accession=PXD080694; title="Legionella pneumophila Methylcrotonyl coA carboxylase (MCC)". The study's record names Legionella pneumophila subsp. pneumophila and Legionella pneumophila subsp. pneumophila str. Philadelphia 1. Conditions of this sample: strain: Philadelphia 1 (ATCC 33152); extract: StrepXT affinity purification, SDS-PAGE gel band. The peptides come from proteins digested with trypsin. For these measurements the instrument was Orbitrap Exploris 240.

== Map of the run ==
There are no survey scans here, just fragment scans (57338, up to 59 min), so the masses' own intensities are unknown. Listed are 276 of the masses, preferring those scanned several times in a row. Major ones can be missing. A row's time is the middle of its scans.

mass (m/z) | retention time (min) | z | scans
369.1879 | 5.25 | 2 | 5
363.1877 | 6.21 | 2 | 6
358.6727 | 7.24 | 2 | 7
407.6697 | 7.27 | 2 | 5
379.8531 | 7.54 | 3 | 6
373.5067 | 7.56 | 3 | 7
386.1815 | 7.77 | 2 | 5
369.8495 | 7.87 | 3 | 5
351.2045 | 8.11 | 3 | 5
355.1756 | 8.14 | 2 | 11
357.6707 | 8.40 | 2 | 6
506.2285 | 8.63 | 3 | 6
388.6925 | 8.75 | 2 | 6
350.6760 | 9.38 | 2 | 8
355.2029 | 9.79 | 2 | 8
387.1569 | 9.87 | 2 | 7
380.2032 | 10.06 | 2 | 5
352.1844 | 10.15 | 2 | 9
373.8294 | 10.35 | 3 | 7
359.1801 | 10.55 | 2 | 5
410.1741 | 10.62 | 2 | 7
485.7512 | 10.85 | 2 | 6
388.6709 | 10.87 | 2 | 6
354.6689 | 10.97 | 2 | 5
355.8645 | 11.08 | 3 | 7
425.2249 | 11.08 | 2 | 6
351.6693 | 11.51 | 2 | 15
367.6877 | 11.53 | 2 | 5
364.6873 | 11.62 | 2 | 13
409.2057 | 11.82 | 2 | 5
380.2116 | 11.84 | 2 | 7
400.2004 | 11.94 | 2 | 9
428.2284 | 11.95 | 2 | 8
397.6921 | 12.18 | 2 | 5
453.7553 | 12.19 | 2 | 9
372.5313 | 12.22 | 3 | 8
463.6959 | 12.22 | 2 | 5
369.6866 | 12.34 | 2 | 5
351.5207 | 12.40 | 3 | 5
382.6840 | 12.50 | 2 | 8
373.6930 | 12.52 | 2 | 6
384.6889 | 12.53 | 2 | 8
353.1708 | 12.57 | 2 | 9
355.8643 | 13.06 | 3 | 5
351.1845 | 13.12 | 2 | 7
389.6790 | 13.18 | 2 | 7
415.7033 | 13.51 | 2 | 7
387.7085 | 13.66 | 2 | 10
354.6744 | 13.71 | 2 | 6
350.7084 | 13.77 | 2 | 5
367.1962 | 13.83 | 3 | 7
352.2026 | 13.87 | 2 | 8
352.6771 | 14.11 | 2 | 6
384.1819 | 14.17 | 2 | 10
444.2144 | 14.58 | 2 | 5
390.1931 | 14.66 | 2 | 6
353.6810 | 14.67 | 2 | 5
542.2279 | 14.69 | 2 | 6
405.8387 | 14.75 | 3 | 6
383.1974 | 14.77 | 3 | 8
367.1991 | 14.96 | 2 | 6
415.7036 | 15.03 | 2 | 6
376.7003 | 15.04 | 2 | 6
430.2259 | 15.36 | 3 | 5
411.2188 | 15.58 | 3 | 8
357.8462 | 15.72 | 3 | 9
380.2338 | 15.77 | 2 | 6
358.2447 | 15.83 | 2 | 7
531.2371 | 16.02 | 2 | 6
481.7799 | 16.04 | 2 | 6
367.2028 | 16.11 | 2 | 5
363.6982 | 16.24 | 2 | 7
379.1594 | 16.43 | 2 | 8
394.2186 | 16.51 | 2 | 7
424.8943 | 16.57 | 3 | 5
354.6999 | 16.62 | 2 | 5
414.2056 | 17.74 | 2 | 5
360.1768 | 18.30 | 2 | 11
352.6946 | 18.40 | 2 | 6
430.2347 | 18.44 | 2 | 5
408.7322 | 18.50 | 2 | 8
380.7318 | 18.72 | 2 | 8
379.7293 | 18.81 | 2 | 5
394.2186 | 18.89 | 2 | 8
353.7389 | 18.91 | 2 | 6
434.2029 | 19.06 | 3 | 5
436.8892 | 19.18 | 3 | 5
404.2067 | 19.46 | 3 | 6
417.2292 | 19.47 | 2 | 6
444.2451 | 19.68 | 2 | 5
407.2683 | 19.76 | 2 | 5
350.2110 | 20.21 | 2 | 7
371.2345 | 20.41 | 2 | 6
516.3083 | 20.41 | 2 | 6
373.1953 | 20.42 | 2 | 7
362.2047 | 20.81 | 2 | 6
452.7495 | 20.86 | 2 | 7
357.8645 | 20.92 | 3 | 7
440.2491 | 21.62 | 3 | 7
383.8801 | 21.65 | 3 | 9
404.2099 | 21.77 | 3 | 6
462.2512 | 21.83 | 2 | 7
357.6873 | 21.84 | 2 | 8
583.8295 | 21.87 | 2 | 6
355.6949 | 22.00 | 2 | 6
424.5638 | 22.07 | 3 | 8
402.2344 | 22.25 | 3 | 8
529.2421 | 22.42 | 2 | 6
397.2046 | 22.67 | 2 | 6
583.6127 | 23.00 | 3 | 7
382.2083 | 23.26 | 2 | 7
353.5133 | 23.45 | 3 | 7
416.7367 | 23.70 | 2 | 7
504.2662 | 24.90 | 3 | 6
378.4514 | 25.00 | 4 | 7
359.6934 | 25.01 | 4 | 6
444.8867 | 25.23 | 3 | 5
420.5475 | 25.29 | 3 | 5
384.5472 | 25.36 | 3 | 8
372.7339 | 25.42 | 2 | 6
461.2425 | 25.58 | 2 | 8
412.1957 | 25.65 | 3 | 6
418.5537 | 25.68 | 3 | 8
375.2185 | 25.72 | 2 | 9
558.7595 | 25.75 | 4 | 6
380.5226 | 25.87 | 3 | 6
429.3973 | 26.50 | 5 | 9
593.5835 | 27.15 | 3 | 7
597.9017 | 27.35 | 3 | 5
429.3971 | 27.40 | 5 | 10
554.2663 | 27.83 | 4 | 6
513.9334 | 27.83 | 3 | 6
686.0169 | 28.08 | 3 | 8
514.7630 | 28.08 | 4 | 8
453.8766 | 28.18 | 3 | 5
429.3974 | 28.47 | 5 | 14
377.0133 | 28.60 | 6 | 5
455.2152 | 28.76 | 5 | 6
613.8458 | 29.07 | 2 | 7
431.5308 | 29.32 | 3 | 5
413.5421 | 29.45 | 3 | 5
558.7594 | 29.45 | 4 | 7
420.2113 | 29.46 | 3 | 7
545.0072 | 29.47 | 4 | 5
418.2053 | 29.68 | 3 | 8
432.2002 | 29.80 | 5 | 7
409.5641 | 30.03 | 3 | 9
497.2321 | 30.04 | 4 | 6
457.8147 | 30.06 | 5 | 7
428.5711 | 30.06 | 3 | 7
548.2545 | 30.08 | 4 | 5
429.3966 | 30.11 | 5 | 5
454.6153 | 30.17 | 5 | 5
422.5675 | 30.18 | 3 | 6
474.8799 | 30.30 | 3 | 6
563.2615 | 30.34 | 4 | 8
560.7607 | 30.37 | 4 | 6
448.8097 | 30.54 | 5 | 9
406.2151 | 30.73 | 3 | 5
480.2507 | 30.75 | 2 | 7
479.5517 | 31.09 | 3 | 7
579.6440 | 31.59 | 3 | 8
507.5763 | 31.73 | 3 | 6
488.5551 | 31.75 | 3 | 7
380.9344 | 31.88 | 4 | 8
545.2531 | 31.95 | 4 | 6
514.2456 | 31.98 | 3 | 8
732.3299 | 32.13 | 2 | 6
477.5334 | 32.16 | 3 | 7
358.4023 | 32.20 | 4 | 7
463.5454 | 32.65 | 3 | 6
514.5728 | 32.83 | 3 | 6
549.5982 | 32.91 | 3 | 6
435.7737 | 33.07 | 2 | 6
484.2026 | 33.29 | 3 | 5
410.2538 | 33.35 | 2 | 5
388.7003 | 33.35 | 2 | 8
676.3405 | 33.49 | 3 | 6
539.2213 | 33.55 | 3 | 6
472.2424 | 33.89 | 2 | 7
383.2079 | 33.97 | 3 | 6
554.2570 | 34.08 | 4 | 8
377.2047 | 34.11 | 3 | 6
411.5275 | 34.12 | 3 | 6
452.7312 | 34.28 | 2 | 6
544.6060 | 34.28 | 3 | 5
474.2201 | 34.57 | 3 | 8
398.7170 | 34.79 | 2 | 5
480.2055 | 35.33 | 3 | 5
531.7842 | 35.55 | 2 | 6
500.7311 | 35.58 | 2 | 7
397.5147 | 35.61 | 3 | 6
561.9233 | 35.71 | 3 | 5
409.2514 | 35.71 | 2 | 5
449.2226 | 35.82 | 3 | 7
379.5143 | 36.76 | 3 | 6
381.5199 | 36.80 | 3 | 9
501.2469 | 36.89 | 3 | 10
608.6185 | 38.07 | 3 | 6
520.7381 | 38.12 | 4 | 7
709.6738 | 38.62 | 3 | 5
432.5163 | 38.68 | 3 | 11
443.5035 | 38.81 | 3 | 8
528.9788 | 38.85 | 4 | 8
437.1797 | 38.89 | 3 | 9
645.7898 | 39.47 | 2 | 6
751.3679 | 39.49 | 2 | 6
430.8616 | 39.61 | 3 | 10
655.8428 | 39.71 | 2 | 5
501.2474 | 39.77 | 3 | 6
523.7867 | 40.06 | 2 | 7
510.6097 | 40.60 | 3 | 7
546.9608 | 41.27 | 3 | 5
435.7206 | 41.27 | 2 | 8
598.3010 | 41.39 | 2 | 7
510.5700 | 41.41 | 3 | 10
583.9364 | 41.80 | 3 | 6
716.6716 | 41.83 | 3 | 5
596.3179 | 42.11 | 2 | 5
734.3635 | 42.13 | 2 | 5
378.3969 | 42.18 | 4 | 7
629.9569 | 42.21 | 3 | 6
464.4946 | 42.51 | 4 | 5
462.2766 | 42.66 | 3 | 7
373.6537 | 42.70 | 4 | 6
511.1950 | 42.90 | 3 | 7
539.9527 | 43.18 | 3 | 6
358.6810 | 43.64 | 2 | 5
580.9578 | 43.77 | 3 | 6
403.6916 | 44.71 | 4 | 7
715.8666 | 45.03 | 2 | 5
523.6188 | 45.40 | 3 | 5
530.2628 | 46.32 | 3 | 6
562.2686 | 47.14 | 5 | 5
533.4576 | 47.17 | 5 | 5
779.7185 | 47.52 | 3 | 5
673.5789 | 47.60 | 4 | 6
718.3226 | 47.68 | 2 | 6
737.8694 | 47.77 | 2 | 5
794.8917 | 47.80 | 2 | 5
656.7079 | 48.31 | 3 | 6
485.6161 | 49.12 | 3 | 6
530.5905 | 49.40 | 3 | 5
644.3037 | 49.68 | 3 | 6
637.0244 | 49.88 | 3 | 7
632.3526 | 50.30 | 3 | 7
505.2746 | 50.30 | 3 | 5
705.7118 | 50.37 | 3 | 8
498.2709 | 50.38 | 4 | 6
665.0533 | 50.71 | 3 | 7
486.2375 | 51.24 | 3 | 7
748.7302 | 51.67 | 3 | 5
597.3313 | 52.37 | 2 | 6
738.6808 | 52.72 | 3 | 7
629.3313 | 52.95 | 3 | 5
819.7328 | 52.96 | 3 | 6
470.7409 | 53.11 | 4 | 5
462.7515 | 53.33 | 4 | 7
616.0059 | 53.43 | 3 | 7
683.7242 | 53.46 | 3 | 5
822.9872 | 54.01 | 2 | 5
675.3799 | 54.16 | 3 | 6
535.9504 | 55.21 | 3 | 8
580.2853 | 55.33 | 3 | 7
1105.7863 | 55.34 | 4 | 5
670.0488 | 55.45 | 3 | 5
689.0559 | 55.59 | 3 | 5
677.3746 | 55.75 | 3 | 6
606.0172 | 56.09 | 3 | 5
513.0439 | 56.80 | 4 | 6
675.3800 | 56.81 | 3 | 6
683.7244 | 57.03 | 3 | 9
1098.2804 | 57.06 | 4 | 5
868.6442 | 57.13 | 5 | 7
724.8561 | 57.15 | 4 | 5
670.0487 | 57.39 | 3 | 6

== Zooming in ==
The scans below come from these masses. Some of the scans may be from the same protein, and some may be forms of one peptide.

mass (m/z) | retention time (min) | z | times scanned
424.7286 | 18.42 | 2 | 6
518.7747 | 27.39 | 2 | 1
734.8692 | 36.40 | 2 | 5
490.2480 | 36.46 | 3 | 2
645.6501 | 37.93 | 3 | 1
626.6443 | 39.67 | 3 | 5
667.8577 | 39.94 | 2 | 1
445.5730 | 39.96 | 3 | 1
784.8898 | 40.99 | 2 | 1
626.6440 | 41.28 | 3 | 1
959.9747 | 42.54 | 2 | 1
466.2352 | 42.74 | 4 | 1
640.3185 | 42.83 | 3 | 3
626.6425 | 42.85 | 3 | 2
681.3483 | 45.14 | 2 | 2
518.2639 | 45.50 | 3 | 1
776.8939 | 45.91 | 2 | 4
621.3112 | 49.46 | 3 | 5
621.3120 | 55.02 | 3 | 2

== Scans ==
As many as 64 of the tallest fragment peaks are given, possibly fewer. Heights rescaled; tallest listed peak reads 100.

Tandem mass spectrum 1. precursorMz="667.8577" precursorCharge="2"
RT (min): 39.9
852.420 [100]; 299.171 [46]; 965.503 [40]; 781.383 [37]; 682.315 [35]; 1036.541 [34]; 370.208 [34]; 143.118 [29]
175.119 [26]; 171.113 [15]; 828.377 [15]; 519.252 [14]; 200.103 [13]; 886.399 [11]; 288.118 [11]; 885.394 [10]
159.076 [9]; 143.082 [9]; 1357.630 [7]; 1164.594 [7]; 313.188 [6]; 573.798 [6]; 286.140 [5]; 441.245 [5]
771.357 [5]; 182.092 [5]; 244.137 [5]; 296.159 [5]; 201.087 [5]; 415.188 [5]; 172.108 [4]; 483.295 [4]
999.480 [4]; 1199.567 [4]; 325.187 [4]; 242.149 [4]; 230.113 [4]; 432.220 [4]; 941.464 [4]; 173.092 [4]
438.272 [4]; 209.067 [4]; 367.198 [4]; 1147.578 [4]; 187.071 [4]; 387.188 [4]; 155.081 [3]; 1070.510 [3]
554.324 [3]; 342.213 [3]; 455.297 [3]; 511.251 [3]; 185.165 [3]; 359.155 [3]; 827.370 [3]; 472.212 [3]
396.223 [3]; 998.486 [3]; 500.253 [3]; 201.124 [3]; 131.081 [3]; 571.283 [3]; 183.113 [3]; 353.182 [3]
Rank 1: GIQAIAVYSAADR (high, 99%)
Peak annotations: 131.081 = internal-SA-CO; 143.082 = internal-AA; 143.118 = a2+; 159.076 = internal-SA; 171.113 = b2+; 172.108 = internal-QA-CO; 175.119 = y1+; 187.071 = internal-AD; 200.103 = internal-QA; 230.113 = internal-SAA; 242.149 = internal-IQ; 299.171 = b3+; 313.188 = internal-IQA; 342.213 = a4+; 353.182 = b4-NH3+; 370.208 = b4+; 432.220 = y4+; 455.297 = a5+; 483.295 = b5+; 519.252 = y5+; 554.324 = b6+; 573.798 = y11-H2O++; 682.315 = y6+; 781.383 = y7+; 852.420 = y8+; 965.503 = y9+; 1036.541 = y10+; 1147.578 = y11-NH3+; 1164.594 = y11+

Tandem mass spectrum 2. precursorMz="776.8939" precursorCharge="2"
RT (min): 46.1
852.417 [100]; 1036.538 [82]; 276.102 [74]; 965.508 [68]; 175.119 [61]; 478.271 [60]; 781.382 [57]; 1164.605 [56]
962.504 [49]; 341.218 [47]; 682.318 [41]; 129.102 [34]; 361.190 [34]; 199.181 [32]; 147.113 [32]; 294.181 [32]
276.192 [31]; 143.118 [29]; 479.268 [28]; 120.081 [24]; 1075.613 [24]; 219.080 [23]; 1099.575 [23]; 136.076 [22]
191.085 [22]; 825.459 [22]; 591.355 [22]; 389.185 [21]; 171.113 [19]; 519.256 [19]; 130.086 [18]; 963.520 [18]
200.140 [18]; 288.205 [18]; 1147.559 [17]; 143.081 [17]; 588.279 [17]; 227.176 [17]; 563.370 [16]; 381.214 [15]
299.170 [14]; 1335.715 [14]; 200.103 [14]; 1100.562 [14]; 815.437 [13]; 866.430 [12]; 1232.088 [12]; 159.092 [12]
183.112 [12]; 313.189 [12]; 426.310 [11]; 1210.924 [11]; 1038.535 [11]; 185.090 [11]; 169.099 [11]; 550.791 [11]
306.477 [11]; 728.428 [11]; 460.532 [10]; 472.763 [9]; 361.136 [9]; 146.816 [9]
Relative to scan 1, this peptide measures about 218.07 Da heavier. Shared peaks include that scan's y1+, y5+, y6+, y7+, y8+, y9+, y10+ and y11+. Shifted by that mass: scan 1's b2+ to 389.185 (b4+ here), b4+ to 588.279 (b6+ here).
Rank 1: SMGIQAIAVYSAADR (high, 99%)
Peak annotations: 136.076 = imm(Y); 143.081 = internal-AA; 143.118 = internal-GI-CO; 171.113 = internal-GI; 175.119 = y1+; 191.085 = a2+; 200.103 = internal-QA; 219.080 = b2+; 276.102 = b3+; 299.170 = internal-GIQ; 313.189 = internal-IQA; 361.190 = y3+; 389.185 = b4+; 519.256 = y5+; 588.279 = b6+; 682.318 = y6+; 781.382 = y7+; 852.417 = y8+; 965.508 = y9+; 1036.538 = y10+; 1147.559 = y11-NH3+; 1164.605 = y11+

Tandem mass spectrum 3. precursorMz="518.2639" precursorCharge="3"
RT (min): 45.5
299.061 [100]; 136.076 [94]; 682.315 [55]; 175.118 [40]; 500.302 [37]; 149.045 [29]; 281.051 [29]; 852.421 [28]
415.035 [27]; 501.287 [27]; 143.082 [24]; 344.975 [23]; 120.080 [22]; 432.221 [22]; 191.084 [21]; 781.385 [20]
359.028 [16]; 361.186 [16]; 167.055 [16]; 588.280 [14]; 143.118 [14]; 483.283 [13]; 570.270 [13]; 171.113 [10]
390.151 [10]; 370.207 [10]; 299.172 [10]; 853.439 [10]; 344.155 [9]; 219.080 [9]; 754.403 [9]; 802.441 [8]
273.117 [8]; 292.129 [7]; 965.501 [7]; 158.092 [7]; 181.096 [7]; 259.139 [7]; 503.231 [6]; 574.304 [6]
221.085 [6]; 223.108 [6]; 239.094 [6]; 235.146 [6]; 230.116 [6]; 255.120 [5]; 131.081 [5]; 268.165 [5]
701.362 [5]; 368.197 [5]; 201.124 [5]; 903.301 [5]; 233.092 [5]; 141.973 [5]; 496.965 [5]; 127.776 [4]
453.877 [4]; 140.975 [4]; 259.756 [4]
Same neutral mass as scan 2, at another charge. Recurring here: scan 2's b2+, b6+, y1+, y3+, y6+, y7+, y8+ and y9+.
Rank 1: SMGIQAIAVYSAADR (high, 99%)
Peak annotations: 136.076 = imm(Y); 143.082 = internal-AA; 143.118 = internal-GI-CO; 158.092 = y1-NH3+; 171.113 = internal-GI; 175.118 = y1+; 181.096 = y3++; 191.084 = a2+; 219.080 = b2+; 230.116 = internal-SAA; 273.117 = y2-NH3+; 299.172 = internal-GIQ; 344.155 = y3-NH3+; 361.186 = y3+; 370.207 = internal-GIQA; 432.221 = y4+; 570.270 = b6-H2O+; 588.280 = b6+; 682.315 = y6+; 701.362 = b7+; 754.403 = b8-H2O+; 781.385 = y7+; 852.421 = y8+; 965.501 = y9+

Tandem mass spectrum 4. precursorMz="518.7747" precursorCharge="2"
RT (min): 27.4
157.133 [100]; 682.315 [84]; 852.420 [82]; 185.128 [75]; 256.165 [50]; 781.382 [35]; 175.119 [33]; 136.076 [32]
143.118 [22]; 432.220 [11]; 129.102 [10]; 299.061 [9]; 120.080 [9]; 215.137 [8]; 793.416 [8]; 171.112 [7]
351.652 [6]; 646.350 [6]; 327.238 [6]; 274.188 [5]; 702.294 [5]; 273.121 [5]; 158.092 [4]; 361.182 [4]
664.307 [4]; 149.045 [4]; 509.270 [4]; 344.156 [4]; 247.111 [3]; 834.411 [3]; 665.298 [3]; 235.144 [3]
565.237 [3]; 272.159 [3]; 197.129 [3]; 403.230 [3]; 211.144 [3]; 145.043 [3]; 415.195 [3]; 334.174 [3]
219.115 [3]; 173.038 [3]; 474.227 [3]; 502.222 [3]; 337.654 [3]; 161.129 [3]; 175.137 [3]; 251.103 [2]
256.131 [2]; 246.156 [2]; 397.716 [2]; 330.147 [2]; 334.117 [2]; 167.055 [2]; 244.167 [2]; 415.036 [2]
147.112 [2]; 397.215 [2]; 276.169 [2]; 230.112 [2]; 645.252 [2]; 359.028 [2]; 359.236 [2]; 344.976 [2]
Compared with scan 1, this peptide measures about 298.17 Da lighter. Shared peaks include that scan's y1+, y4+, y6+, y7+ and y8+. Moved by the same mass: scan 1's b5+ to 185.128 (b2+ here), b6+ to 256.165 (b3+ here).
Rank 1: AIAVYSAADR (high, 99%)
Peak annotations: 136.076 = imm(Y); 143.118 = internal-AV-CO; 157.133 = a2+; 158.092 = y1-NH3+; 171.112 = internal-AV; 175.119 = y1+; 185.128 = b2+; 230.112 = internal-SAA; 251.103 = internal-YS; 256.165 = b3+; 273.121 = y2-NH3+; 334.174 = internal-AVY; 344.156 = y3-NH3+; 361.182 = y3+; 415.195 = y4-NH3+; 432.220 = y4+; 502.222 = y5-NH3+; 664.307 = y6-H2O+; 682.315 = y6+; 781.382 = y7+; 834.411 = y8-H2O+; 852.420 = y8+

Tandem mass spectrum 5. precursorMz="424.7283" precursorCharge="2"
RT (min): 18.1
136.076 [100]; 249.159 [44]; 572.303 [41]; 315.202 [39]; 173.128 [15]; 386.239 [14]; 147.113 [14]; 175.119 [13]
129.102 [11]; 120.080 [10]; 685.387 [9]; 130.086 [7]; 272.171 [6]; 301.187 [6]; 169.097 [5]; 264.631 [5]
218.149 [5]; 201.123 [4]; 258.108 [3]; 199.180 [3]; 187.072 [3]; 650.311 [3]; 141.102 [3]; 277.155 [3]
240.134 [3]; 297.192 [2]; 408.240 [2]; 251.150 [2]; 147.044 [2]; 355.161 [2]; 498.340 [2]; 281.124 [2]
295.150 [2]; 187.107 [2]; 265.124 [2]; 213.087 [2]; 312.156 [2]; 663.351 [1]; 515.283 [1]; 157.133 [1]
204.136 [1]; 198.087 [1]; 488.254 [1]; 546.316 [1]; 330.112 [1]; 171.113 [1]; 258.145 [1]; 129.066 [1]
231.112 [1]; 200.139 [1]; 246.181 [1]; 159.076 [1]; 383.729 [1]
Rank 1: YIGEAPAK (high, 99%)
Peak annotations: 129.102 = y1-H2O+; 130.086 = y1-NH3+; 136.076 = imm(Y); 141.102 = internal-AP-CO; 147.113 = y1+; 159.076 = internal-GE-CO; 169.097 = internal-AP; 171.113 = internal-IG; 187.072 = internal-GE; 200.139 = y2-H2O+; 201.123 = y2-NH3+; 218.149 = y2+; 240.134 = internal-APA; 249.159 = a2+; 258.108 = internal-GEA; 258.145 = y5++; 277.155 = b2+; 297.192 = y3-H2O+; 315.202 = y3+; 355.161 = internal-GEAP; 386.239 = y4+; 515.283 = y5+; 572.303 = y6+; 685.387 = y7+

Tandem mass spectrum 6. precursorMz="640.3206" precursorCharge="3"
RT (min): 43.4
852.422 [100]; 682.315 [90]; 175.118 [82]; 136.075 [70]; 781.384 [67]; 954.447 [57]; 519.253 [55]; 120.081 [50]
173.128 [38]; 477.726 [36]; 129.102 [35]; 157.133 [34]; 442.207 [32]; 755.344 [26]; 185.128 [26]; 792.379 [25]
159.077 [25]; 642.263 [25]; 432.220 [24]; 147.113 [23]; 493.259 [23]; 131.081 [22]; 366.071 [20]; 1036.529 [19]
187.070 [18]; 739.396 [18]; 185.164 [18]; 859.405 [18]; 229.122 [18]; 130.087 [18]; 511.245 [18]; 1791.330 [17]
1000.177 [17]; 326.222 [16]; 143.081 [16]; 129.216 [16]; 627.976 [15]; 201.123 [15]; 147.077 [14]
Relative to scan 2, the neutral mass is about 366.17 Da heavier. Recurring here: scan 2's y1+, y5+, y6+, y7+ and y8+. Moved by the same mass: that scan's b3+ to 642.263 (b6+ here), b4+ to 755.344 (b7+ here), b6+ to 954.447 (b9+ here).
Rank 1: (cam)-TAHSMGIQAIAVYSAADR (low, 55%) or TAH(cam)SMGIQAIAVYSAADR (very low, 25%) or something else (very low, 20%)
The doubt is over which residue is modified.
Peak annotations (first sequence): 131.081 = a1+; 136.075 = imm(Y); 143.081 = internal-AA; 157.133 = internal-AI-CO; 159.077 = b1+; 175.118 = y1+; 185.128 = internal-AI; 187.070 = internal-AD; 432.220 = y4+; 442.207 = b8++; 477.726 = b9++; 519.253 = y5+; 642.263 = b6+; 682.315 = y6+; 755.344 = b7+; 781.384 = y7+; 852.422 = y8+; 954.447 = b9+

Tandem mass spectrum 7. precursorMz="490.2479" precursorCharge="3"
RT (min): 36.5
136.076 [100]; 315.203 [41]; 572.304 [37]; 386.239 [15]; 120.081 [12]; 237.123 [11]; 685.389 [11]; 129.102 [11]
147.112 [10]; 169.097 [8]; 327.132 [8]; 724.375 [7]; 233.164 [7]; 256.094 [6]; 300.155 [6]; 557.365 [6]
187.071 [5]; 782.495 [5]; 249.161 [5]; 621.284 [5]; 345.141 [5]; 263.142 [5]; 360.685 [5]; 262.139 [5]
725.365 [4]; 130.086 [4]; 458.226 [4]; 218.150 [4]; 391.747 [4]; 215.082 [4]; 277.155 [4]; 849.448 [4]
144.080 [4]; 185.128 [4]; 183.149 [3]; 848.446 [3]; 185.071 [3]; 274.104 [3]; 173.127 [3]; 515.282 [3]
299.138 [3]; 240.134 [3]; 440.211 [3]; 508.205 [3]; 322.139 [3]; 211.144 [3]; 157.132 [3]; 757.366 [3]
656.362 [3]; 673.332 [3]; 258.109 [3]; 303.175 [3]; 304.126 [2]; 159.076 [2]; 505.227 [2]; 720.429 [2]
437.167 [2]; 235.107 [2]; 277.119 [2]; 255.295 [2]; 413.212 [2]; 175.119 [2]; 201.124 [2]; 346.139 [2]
Compared with scan 5, the neutral mass is about 620.28 Da heavier. Shared peaks include scan 5's y1+, y2+, y3+, y4+, y5+, y6+ and y7+.
Rank 1: LADSAYYIGEAPAK (high, 99%)
Peak annotations: 129.102 = y1-H2O+; 130.086 = y1-NH3+; 136.076 = imm(Y); 147.112 = y1+; 157.132 = a2+; 159.076 = internal-SA; 169.097 = internal-AP; 185.128 = b2+; 187.071 = internal-AD; 201.124 = y2-NH3+; 218.150 = y2+; 235.107 = internal-AY; 240.134 = internal-APA; 249.161 = internal-YI-CO; 256.094 = internal-ADS-H2O; 258.109 = internal-GEA; 274.104 = internal-ADS; 277.155 = internal-YI; 299.138 = internal-YY-CO; 300.155 = b3+; 304.126 = internal-SAY-H2O; 315.203 = y3+; 322.139 = internal-SAY; 327.132 = internal-YY; 345.141 = internal-ADSA; 386.239 = y4+; 437.167 = internal-DSAY; 440.211 = b5-H2O+; 458.226 = b5+; 515.282 = y5+; 572.304 = y6+; 621.284 = b6+; 685.389 = y7+; 848.446 = y8+

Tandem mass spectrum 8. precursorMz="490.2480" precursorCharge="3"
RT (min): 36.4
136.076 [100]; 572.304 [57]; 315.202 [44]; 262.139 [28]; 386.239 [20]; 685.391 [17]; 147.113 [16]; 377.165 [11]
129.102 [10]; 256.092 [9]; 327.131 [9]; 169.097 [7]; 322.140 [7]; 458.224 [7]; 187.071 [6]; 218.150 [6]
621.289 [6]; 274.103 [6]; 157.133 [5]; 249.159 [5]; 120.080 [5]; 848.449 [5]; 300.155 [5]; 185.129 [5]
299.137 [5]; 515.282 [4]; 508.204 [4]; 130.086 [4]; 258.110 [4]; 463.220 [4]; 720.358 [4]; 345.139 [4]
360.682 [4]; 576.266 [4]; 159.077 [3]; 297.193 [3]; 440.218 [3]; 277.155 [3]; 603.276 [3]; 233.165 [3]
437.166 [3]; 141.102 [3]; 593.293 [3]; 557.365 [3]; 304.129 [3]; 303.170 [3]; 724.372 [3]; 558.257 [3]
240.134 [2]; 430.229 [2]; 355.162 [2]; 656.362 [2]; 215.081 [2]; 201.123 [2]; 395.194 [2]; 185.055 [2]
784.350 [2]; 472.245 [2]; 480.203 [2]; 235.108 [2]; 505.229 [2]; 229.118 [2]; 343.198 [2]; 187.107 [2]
Same precursor as scan 7 and at about the same time. Recurring here: scan 7's y1+, y2+, y3+, y4+, y5+, y6+, y7+ and y8+.
Rank 1: LADSAYYIGEAPAK (high, 99%)
Peak annotations: 129.102 = y1-H2O+; 130.086 = y1-NH3+; 136.076 = imm(Y); 141.102 = internal-AP-CO; 147.113 = y1+; 157.133 = a2+; 159.077 = internal-SA; 169.097 = internal-AP; 185.129 = b2+; 187.071 = internal-AD; 201.123 = y2-NH3+; 218.150 = y2+; 235.108 = internal-AY; 240.134 = internal-APA; 249.159 = internal-YI-CO; 256.092 = internal-ADS-H2O; 258.110 = internal-GEA; 274.103 = internal-ADS; 277.155 = internal-YI; 297.193 = y3-H2O+; 299.137 = internal-YY-CO; 300.155 = b3+; 304.129 = internal-SAY-H2O; 315.202 = y3+; 322.140 = internal-SAY; 327.131 = internal-YY; 343.198 = y7++; 345.139 = internal-ADSA; 355.162 = internal-GEAP; 386.239 = y4+; 430.229 = a5+; 437.166 = internal-DSAY; 440.218 = b5-H2O+; 458.224 = b5+; 463.220 = internal-YIGE; 515.282 = y5+; 572.304 = y6+; 593.293 = a6+; 603.276 = b6-H2O+; 621.289 = b6+; 685.391 = y7+; 784.350 = b7+; 848.449 = y8+

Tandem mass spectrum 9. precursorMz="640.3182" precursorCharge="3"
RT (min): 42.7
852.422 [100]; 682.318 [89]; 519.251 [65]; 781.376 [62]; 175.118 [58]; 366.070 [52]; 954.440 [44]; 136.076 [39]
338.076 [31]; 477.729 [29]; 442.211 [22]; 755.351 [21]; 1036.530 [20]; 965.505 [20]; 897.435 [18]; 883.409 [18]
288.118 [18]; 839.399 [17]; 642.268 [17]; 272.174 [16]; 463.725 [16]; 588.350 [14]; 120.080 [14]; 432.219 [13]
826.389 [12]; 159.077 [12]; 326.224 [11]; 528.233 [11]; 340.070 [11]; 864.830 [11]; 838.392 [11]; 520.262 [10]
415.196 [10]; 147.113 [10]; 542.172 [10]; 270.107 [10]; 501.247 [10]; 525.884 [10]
Rank 1: TAH(cam)SMGIQAIAVYSAADR (very low, 35%) or (cam)-TAHSMGIQAIAVYSAADR (very low, 30%) or TAHSM(cam)GIQAIAVYSAADR (very low, 5%) or something else (very low, 30%)
The doubt is over which residue is modified.
Peak annotations (first sequence): 136.076 = imm(Y); 159.077 = internal-SA; 175.118 = y1+; 415.196 = y4-NH3+; 432.219 = y4+; 442.211 = b8++; 477.729 = b9++; 501.247 = y5-H2O+; 519.251 = y5+; 642.268 = b6+; 682.318 = y6+; 755.351 = b7+; 781.376 = y7+; 852.422 = y8+; 883.409 = b8+; 954.440 = b9+; 965.505 = y9+; 1036.530 = y10+

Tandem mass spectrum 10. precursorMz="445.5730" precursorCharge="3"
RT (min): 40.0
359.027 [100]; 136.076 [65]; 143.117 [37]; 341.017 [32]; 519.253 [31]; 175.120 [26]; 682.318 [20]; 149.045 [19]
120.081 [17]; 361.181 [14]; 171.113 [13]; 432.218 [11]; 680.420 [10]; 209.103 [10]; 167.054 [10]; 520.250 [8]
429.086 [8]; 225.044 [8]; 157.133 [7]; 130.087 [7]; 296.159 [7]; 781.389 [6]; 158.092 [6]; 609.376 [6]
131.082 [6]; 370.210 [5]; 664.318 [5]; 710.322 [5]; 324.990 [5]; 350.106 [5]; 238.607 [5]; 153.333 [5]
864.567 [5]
The same neutral mass as scan 1, in a different charge state and at about the same time. Shared peaks include scan 1's b2+, b4+, y1+, y4+, y5+, y6+ and y7+.
Rank 1: GIQAIAVYSAADR (high, 99%)
Peak annotations: 136.076 = imm(Y); 143.117 = a2+; 158.092 = y1-NH3+; 171.113 = b2+; 175.120 = y1+; 361.181 = y3+; 370.210 = b4+; 432.218 = y4+; 519.253 = y5+; 682.318 = y6+; 781.389 = y7+

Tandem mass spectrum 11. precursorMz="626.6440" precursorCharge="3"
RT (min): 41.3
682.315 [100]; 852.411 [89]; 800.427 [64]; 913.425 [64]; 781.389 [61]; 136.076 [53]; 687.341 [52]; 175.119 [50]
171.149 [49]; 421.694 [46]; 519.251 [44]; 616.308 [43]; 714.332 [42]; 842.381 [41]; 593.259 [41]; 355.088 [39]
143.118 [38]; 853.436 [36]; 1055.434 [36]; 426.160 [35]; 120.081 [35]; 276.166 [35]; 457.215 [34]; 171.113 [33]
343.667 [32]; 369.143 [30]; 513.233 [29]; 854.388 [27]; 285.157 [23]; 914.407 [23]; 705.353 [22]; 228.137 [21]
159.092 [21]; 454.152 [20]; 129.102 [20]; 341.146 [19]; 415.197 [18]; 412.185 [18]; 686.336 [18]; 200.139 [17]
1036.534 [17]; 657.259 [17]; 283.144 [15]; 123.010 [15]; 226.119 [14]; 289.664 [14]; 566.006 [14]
Compared with scan 2, this peptide measures about 325.14 Da heavier. The peaks in common include that scan's y1+, y5+, y6+, y7+, y8+ and y10+. Moved by the same mass: that scan's b4+ to 714.332 (b7+ here), b6+ to 913.425 (b9+ here).
Rank 1: TAHSM(ox)GIQAIAVYSAADR (high, 98%)
Peak annotations: 136.076 = imm(Y); 143.118 = internal-GI-CO; 171.113 = internal-GI; 175.119 = y1+; 415.197 = y4-NH3+; 421.694 = b8++; 457.215 = b9++; 519.251 = y5+; 682.315 = y6+; 714.332 = b7+; 781.389 = y7+; 842.381 = b8+; 852.411 = y8+; 853.436 = y16++; 913.425 = b9+; 1036.534 = y10+

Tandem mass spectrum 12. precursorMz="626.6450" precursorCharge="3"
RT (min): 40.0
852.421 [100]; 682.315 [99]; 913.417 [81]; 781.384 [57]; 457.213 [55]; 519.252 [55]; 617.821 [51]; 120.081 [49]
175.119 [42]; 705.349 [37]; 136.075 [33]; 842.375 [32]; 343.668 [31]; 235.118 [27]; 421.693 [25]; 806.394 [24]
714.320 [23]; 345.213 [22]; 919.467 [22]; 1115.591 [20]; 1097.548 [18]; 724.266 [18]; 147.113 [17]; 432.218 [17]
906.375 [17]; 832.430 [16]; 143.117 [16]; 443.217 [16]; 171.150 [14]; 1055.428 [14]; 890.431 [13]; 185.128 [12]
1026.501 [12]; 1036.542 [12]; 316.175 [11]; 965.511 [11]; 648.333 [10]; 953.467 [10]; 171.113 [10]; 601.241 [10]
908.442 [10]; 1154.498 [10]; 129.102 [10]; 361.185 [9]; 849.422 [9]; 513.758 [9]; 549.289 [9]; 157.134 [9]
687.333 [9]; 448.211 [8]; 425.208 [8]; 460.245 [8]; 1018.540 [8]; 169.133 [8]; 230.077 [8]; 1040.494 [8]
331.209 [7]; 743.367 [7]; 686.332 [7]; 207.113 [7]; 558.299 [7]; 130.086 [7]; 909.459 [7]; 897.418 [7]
The same precursor as scan 11. The peaks in common include scan 11's b9+, b9++, y1+, y5+, y6+, y7+, y8+ and y10+.
Rank 1: TAHSM(ox)GIQAIAVYSAADR (high, 98%)
Peak annotations: 136.075 = imm(Y); 143.117 = internal-GI-CO; 157.134 = internal-AI-CO; 171.113 = internal-GI; 175.119 = y1+; 185.128 = internal-AI; 361.185 = y3+; 421.693 = b8++; 432.218 = y4+; 448.211 = b9-H2O++; 457.213 = b9++; 513.758 = b10++; 519.252 = y5+; 601.241 = b6+; 682.315 = y6+; 686.332 = a7+; 714.320 = b7+; 781.384 = y7+; 842.375 = b8+; 849.422 = b9-CH4SO+; 852.421 = y8+; 913.417 = b9+; 965.511 = y9+; 1018.540 = y10-H2O+; 1026.501 = b10+; 1036.542 = y10+; 1097.548 = b11+

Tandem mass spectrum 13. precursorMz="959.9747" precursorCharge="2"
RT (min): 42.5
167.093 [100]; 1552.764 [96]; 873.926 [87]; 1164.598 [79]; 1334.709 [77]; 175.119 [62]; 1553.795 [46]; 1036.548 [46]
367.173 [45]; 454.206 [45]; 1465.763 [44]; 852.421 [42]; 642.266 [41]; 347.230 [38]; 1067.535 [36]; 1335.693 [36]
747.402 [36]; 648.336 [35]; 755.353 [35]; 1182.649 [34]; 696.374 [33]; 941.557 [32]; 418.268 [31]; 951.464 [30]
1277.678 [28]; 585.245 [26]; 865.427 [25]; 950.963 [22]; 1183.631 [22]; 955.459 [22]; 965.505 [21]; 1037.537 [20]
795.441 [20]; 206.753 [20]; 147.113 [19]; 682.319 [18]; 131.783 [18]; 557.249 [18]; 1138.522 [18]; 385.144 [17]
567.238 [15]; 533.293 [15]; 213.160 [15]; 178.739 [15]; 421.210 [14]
Against scan 12, the neutral mass is about 41.02 Da heavier. Shared peaks include that scan's y1+, y6+, y8+, y9+ and y10+. Moved by the same mass: that scan's b6+ to 642.266, b7+ to 755.353, b10+ to 1067.535.
Rank 1: TAH(cam)SMGIQAIAVYSAADR (low, 50%) or (cam)-TAHSMGIQAIAVYSAADR (very low, 25%) or something else (very low, 25%)
The doubt is over which residue is modified.
Peak annotations (first sequence): 175.119 = y1+; 367.173 = b3+; 421.210 = internal-AVYS; 454.206 = b4+; 557.249 = a5+; 567.238 = b5-H2O+; 585.245 = b5+; 642.266 = b6+; 682.319 = y6+; 755.353 = b7+; 852.421 = y8+; 865.427 = y16-NH3++; 873.926 = y16++; 950.963 = p-H2O++; 951.464 = p-NH3++; 965.505 = y9+; 1036.548 = y10+; 1067.535 = b10+; 1164.598 = y11+; 1277.678 = y12+; 1334.709 = y13+; 1465.763 = y14+; 1552.764 = y15+

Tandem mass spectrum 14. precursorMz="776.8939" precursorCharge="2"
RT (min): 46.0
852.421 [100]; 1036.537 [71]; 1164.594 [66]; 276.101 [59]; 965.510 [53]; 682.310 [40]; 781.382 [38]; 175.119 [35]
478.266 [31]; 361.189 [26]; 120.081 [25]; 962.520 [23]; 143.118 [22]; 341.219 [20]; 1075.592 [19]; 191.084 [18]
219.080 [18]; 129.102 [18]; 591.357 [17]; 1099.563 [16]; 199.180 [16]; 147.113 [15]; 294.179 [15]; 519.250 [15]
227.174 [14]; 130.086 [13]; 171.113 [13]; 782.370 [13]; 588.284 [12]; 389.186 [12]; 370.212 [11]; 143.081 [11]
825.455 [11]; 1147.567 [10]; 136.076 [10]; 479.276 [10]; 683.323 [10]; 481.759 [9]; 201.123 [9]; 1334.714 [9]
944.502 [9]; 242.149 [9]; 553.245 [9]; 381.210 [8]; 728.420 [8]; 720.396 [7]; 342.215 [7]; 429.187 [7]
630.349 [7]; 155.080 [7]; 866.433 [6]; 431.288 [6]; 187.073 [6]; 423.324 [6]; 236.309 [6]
Same precursor as scan 2 and at about the same time. Recurring here: scan 2's y3+, y5+, y6+, y7+, y8+, y9+, y10+ and y11+.
Rank 1: SMGIQAIAVYSAADR (high, 99%)
Peak annotations: 136.076 = imm(Y); 143.081 = internal-AA; 143.118 = internal-GI-CO; 171.113 = internal-GI; 175.119 = y1+; 187.073 = internal-AD; 191.084 = a2+; 219.080 = b2+; 242.149 = internal-IQ; 276.101 = b3+; 361.189 = y3+; 389.186 = b4+; 519.250 = y5+; 588.284 = b6+; 630.349 = y12-H2O++; 682.310 = y6+; 781.382 = y7+; 852.421 = y8+; 965.510 = y9+; 1036.537 = y10+; 1147.567 = y11-NH3+; 1164.594 = y11+; 1334.714 = y13+

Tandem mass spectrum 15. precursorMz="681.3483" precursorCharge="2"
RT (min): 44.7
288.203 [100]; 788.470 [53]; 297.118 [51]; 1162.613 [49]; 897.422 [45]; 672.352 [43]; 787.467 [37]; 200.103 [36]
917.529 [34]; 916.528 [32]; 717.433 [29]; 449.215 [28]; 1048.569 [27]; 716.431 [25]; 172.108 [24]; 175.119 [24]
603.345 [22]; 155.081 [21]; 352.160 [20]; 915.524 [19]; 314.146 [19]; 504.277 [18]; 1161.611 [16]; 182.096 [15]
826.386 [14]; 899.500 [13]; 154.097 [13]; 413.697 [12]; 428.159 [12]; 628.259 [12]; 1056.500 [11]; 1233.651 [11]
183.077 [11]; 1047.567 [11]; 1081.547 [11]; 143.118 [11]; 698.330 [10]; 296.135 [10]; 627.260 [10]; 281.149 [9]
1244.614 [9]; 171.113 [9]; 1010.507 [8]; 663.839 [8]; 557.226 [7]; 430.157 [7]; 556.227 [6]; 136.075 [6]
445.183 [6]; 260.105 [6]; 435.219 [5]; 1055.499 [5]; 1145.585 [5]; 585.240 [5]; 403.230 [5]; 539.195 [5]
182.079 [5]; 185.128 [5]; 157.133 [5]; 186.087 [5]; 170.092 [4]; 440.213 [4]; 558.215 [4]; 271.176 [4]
Rank 1: TAHSMGIQAIAVY (high, 99%)
Peak annotations: 136.075 = imm(Y); 155.081 = b2-H2O+; 182.079 = y1+; 281.149 = y2+; 296.135 = internal-AHS; 413.697 = b8++; 440.213 = b9-H2O++; 449.215 = b9++; 585.240 = b6+; 698.330 = b7+; 826.386 = b8+; 897.422 = b9+; 1010.507 = b10+; 1081.547 = b11+; 1162.613 = b12-H2O+

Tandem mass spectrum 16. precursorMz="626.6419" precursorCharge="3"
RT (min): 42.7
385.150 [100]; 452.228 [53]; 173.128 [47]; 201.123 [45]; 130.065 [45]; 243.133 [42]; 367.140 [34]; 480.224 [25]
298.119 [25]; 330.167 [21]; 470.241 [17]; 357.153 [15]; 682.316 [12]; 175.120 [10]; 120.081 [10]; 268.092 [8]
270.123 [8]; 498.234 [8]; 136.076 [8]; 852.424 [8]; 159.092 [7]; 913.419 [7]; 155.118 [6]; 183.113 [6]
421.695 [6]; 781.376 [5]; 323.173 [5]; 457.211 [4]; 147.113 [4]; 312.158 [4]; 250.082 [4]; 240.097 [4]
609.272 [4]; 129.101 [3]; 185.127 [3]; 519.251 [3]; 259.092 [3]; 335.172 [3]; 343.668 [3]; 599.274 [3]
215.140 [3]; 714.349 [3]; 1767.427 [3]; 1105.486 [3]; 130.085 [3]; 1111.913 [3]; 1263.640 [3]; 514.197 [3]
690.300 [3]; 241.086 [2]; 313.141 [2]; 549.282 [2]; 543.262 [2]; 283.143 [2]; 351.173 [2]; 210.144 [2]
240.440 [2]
Rank 1: TAHSM(ox)GIQAIAVYSAADR (low, 40%) or something else (low, 60%)
Peak annotations: 136.076 = imm(Y); 175.120 = y1+; 421.695 = b8++; 457.211 = b9++; 480.224 = b5-CH4SO+; 519.251 = y5+; 549.282 = b11++; 682.316 = y6+; 781.376 = y7+; 852.424 = y8+; 913.419 = b9+

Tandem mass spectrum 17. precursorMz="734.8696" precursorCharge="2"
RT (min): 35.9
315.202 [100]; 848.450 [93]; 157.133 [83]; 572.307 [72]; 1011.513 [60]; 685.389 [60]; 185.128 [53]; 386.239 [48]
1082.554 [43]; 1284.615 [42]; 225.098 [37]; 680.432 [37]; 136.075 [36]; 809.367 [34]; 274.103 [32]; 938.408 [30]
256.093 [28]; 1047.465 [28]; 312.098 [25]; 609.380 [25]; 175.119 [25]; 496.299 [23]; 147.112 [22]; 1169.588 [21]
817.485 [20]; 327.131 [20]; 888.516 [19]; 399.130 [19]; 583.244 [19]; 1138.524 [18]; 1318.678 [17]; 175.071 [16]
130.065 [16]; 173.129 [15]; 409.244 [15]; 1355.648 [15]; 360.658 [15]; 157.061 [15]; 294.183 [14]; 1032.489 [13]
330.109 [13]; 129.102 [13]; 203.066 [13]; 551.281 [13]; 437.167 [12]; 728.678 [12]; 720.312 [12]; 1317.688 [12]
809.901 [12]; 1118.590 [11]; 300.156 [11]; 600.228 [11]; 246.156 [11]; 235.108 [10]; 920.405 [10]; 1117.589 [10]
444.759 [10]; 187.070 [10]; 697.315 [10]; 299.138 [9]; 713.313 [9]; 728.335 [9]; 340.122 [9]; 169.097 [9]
Same neutral mass as scan 8, in a different charge state and at about the same time. The peaks in common include scan 8's b2+, b3+, y1+, y3+, y4+, y6+, y7+ and y8+.
Rank 1: LADSAYYIGEAPAK (high, 99%)
Peak annotations: 129.102 = y1-H2O+; 136.075 = imm(Y); 147.112 = y1+; 157.133 = a2+; 169.097 = internal-AP; 175.071 = internal-DS-CO; 185.128 = b2+; 187.070 = internal-AD; 203.066 = internal-DS; 235.108 = internal-AY; 256.093 = internal-ADS-H2O; 274.103 = internal-ADS; 299.138 = internal-YY-CO; 300.156 = b3+; 315.202 = y3+; 327.131 = internal-YY; 386.239 = y4+; 437.167 = internal-DSAY; 572.307 = y6+; 685.389 = y7+; 848.450 = y8+; 1011.513 = y9+; 1082.554 = y10+; 1169.588 = y11+; 1284.615 = y12+; 1355.648 = y13+
Likely also present: HSGVSDHYAENDAHALHLAR/3 at m/z 734.01, with 175.119 = y1+; 225.098 = b2+; 246.156 = y2+; 496.299 = y4+; 583.244 = b6+; 609.380 = y5+; 888.516 = y8+; 1117.589 = y10+

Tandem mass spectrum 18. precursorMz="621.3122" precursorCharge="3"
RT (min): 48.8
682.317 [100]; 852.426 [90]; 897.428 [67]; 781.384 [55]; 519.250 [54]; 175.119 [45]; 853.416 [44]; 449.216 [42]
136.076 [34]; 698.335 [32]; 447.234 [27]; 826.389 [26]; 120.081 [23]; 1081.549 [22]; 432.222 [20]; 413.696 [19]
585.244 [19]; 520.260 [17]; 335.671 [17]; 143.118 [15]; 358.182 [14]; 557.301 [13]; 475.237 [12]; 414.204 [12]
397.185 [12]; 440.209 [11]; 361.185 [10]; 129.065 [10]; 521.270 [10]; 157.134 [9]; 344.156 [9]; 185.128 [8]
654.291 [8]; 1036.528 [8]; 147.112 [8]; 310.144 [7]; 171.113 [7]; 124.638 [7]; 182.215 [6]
Against scan 11, the neutral mass is about 16.00 Da lighter. Shared peaks include that scan's y1+, y5+, y6+, y7+, y8+ and y10+. Moved by the same mass, divided by the ion's charge: that scan's b7+ to 698.335, b8+ to 826.389, b8++ to 413.696, b9+ to 897.428, b9++ to 449.216.
Rank 1: TAHSMGIQAIAVYSAADR (high, 99%)
Peak annotations: 136.076 = imm(Y); 143.118 = internal-GI-CO; 157.134 = internal-AI-CO; 171.113 = internal-GI; 175.119 = y1+; 185.128 = internal-AI; 344.156 = y3-NH3+; 361.185 = y3+; 397.185 = b4+; 413.696 = b8++; 414.204 = y4-H2O+; 432.222 = y4+; 440.209 = b9-H2O++; 449.216 = b9++; 519.250 = y5+; 585.244 = b6+; 682.317 = y6+; 698.335 = b7+; 781.384 = y7+; 826.389 = b8+; 852.426 = y8+; 897.428 = b9+; 1036.528 = y10+; 1081.549 = b11+

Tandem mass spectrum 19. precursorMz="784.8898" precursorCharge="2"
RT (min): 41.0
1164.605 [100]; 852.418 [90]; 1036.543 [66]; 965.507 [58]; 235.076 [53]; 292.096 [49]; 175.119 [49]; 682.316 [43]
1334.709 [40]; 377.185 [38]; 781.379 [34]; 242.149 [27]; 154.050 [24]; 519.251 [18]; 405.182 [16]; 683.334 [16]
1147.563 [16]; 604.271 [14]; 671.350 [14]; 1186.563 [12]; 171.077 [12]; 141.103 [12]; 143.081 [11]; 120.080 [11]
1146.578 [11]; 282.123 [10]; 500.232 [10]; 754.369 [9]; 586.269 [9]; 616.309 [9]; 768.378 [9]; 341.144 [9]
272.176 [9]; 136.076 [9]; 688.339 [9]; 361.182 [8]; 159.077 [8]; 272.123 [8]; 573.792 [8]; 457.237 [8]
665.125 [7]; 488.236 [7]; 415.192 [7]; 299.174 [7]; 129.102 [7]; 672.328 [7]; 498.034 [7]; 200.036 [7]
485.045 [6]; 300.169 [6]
Relative to scan 2, the neutral mass is about 15.99 Da heavier. Shared peaks include that scan's y3+, y5+, y6+, y7+, y8+, y9+, y10+ and y11+. Shifted by that mass: that scan's b2+ to 235.076, b3+ to 292.096, b4+ to 405.182, b6+ to 604.271.
Rank 1: SM(ox)GIQAIAVYSAADR (high, 99%)
Peak annotations: 136.076 = imm(Y); 143.081 = internal-AA; 159.077 = internal-SA; 171.077 = b2-CH4SO+; 175.119 = y1+; 235.076 = b2+; 242.149 = internal-IQ; 292.096 = b3+; 299.174 = internal-GIQ; 361.182 = y3+; 377.185 = a4+; 405.182 = b4+; 415.192 = y4-NH3+; 519.251 = y5+; 573.792 = y11-H2O++; 586.269 = b6-H2O+; 604.271 = b6+; 682.316 = y6+; 781.379 = y7+; 852.418 = y8+; 965.507 = y9+; 1036.543 = y10+; 1146.578 = y11-H2O+; 1147.563 = y11-NH3+; 1164.605 = y11+; 1334.709 = y13+

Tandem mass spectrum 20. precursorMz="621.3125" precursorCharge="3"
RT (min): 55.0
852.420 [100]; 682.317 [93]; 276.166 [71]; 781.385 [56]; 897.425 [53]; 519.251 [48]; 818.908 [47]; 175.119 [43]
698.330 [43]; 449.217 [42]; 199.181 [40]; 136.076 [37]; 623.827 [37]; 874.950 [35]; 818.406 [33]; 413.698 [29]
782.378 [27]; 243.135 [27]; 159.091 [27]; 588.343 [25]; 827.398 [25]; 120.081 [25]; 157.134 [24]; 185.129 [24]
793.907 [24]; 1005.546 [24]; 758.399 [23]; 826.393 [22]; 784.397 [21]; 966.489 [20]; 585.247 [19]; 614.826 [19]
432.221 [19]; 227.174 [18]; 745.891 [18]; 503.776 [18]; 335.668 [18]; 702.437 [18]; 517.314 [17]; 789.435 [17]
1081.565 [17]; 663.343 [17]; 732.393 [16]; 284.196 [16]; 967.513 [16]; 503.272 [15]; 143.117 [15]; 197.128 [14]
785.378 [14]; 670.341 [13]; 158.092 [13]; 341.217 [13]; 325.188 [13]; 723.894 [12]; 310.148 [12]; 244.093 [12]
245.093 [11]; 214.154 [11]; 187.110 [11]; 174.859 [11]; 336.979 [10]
Same precursor as scan 18, but 6 min later. The peaks in common include that scan's b9+, b9++, y1+, y4+, y5+, y6+, y7+ and y8+.
Rank 1: TAHSMGIQAIAVYSAADR (high, 99%)
Peak annotations: 136.076 = imm(Y); 157.134 = internal-AI-CO; 158.092 = y1-NH3+; 175.119 = y1+; 185.129 = internal-AI; 284.196 = internal-IAV; 310.148 = b3+; 413.698 = b8++; 432.221 = y4+; 449.217 = b9++; 519.251 = y5+; 585.247 = b6+; 663.343 = b13-H2O++; 682.317 = y6+; 698.330 = b7+; 781.385 = y7+; 826.393 = b8+; 852.420 = y8+; 897.425 = b9+

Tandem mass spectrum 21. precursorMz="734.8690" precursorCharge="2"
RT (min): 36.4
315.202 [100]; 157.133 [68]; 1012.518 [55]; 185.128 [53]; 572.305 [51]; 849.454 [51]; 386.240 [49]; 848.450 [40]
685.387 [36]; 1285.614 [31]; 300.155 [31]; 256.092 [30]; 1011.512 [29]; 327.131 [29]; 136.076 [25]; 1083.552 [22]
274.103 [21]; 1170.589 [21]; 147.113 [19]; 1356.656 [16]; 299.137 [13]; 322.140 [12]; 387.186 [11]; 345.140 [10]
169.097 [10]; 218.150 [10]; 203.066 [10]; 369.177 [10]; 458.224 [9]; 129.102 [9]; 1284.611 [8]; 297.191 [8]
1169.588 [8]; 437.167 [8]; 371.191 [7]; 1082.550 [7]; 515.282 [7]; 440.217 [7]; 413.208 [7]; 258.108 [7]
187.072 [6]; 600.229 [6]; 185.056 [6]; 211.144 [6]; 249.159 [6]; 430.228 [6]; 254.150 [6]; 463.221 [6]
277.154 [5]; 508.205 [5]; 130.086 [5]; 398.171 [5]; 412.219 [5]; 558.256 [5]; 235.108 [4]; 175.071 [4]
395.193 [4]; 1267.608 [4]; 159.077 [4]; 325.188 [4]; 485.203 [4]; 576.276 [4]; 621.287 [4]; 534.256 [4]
Same precursor as scan 17 and at about the same time. Recurring here: scan 17's y4+, y6+, y7+, y8+, y9+, y10+, y11+ and y12+.
Rank 1: LADSAYYIGEAPAK (high, 99%)
Peak annotations: 129.102 = y1-H2O+; 130.086 = y1-NH3+; 136.076 = imm(Y); 147.113 = y1+; 157.133 = a2+; 159.077 = internal-SA; 169.097 = internal-AP; 175.071 = internal-DS-CO; 185.056 = internal-DS-H2O; 185.128 = b2+; 187.072 = internal-AD; 203.066 = internal-DS; 218.150 = y2+; 235.108 = internal-AY; 249.159 = internal-YI-CO; 256.092 = internal-ADS-H2O; 258.108 = internal-GEA; 274.103 = internal-ADS; 277.154 = internal-YI; 297.191 = y3-H2O+; 299.137 = internal-YY-CO; 300.155 = b3+; 315.202 = y3+; 322.140 = internal-SAY; 327.131 = internal-YY; 345.140 = internal-ADSA; 369.177 = b4-H2O+; 371.191 = internal-IGEA; 386.240 = y4+; 387.186 = b4+; 398.171 = internal-AYY; 430.228 = a5+; 437.167 = internal-DSAY; 440.217 = b5-H2O+; 458.224 = b5+; 463.221 = internal-YIGE; 485.203 = internal-SAYY; 515.282 = y5+; 572.305 = y6+; 621.287 = b6+; 685.387 = y7+; 848.450 = y8+; 1011.512 = y9+; 1082.550 = y10+; 1169.588 = y11+; 1284.611 = y12+

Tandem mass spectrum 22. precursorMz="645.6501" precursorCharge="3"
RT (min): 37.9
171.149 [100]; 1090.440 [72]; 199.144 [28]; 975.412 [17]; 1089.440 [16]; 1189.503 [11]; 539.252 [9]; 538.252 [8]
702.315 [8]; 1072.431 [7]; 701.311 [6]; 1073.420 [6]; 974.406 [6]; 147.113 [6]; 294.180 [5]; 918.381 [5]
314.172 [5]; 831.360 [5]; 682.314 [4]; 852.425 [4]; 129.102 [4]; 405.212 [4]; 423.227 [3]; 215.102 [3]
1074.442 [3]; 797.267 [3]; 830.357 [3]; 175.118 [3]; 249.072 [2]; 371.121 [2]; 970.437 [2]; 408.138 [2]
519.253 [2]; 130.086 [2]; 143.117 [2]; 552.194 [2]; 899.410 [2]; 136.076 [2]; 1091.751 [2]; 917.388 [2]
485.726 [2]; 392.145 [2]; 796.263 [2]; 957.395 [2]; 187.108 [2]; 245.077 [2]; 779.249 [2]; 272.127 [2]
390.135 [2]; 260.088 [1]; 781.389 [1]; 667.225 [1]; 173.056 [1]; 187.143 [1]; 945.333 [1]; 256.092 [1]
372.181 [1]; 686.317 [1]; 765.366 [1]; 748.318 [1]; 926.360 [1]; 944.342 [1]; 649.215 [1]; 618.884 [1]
Rank 1: (cam)-TAHSM(ox)GIQAIAVYSAADR (very low, 20%) or TAH(cam)SM(ox)GIQAIAVYSAADR (very low, 15%) or something else (medium, 65%)
The doubt is over which residue is modified.
Peak annotations (first sequence): 136.076 = imm(Y); 175.118 = y1+; 485.726 = b9++; 519.253 = y5+; 682.314 = y6+; 781.389 = y7+; 852.425 = y8+; 899.410 = b8+; 970.437 = b9+

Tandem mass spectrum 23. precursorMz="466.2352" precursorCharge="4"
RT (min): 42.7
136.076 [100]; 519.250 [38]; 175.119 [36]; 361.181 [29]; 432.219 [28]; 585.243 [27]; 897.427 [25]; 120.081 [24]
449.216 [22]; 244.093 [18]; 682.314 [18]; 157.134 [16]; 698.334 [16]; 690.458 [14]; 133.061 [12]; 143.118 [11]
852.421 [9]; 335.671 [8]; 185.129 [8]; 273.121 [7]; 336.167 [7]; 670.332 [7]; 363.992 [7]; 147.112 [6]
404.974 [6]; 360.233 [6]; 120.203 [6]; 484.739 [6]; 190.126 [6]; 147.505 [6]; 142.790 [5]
The same neutral mass as scan 18, at another charge, but 6 min earlier. The peaks in common include that scan's b9+, b9++, y1+, y3+, y4+, y5+, y6+ and y8+.
Rank 1: TAHSMGIQAIAVYSAADR (high, 99%)
Peak annotations: 136.076 = imm(Y); 157.134 = internal-AI-CO; 175.119 = y1+; 185.129 = internal-AI; 273.121 = y2-NH3+; 361.181 = y3+; 432.219 = y4+; 449.216 = b9++; 519.250 = y5+; 585.243 = b6+; 670.332 = a7+; 682.314 = y6+; 698.334 = b7+; 852.421 = y8+; 897.427 = b9+

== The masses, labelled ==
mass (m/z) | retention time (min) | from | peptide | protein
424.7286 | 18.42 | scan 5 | YIGEAPAK | Biotin carboxylase (Q5ZUG9)
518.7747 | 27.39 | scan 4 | AIAVYSAADR | Biotin carboxylase (Q5ZUG9)
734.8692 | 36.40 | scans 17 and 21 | LADSAYYIGEAPAK | Biotin carboxylase (Q5ZUG9)
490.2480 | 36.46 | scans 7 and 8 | LADSAYYIGEAPAK | Biotin carboxylase (Q5ZUG9)
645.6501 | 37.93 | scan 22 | (cam)-TAHSM(ox)GIQAIAVYSAADR (only a guess) | Biotin carboxylase (Q5ZUG9), if the peptide is right
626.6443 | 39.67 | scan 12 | TAHSM(ox)GIQAIAVYSAADR | Biotin carboxylase (Q5ZUG9)
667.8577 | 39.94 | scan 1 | GIQAIAVYSAADR | Biotin carboxylase (Q5ZUG9)
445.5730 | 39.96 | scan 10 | GIQAIAVYSAADR | Biotin carboxylase (Q5ZUG9)
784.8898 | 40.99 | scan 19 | SM(ox)GIQAIAVYSAADR | Biotin carboxylase (Q5ZUG9)
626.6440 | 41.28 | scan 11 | TAHSM(ox)GIQAIAVYSAADR | Biotin carboxylase (Q5ZUG9)
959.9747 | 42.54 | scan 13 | TAH(cam)SMGIQAIAVYSAADR (uncertain) | Biotin carboxylase (Q5ZUG9), if the peptide is right
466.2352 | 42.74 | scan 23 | TAHSMGIQAIAVYSAADR | Biotin carboxylase (Q5ZUG9)
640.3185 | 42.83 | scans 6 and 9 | (cam)-TAHSMGIQAIAVYSAADR (uncertain) | Biotin carboxylase (Q5ZUG9), if the peptide is right
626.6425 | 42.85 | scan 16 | TAHSM(ox)GIQAIAVYSAADR (only a guess) | Biotin carboxylase (Q5ZUG9), if the peptide is right
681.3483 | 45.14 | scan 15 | TAHSMGIQAIAVY | Biotin carboxylase (Q5ZUG9)
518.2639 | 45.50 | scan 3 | SMGIQAIAVYSAADR | Biotin carboxylase (Q5ZUG9)
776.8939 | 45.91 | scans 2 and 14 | SMGIQAIAVYSAADR | Biotin carboxylase (Q5ZUG9)
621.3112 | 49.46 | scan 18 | TAHSMGIQAIAVYSAADR | Biotin carboxylase (Q5ZUG9)
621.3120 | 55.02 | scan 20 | TAHSMGIQAIAVYSAADR | Biotin carboxylase (Q5ZUG9)

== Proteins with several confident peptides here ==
- Scans 1, 2, 3, 4, 5, 7, 8, 10, 11, 12, 14, 15, 17, 18, 19, 20, 21 and 23: 7 peptides of Biotin carboxylase (lpg1829, Q5ZUG9). These scans cover residues 43-60 and 67-80 of its 677 residues. Scans 6, 9, 13, 16 and 22 may belong here too.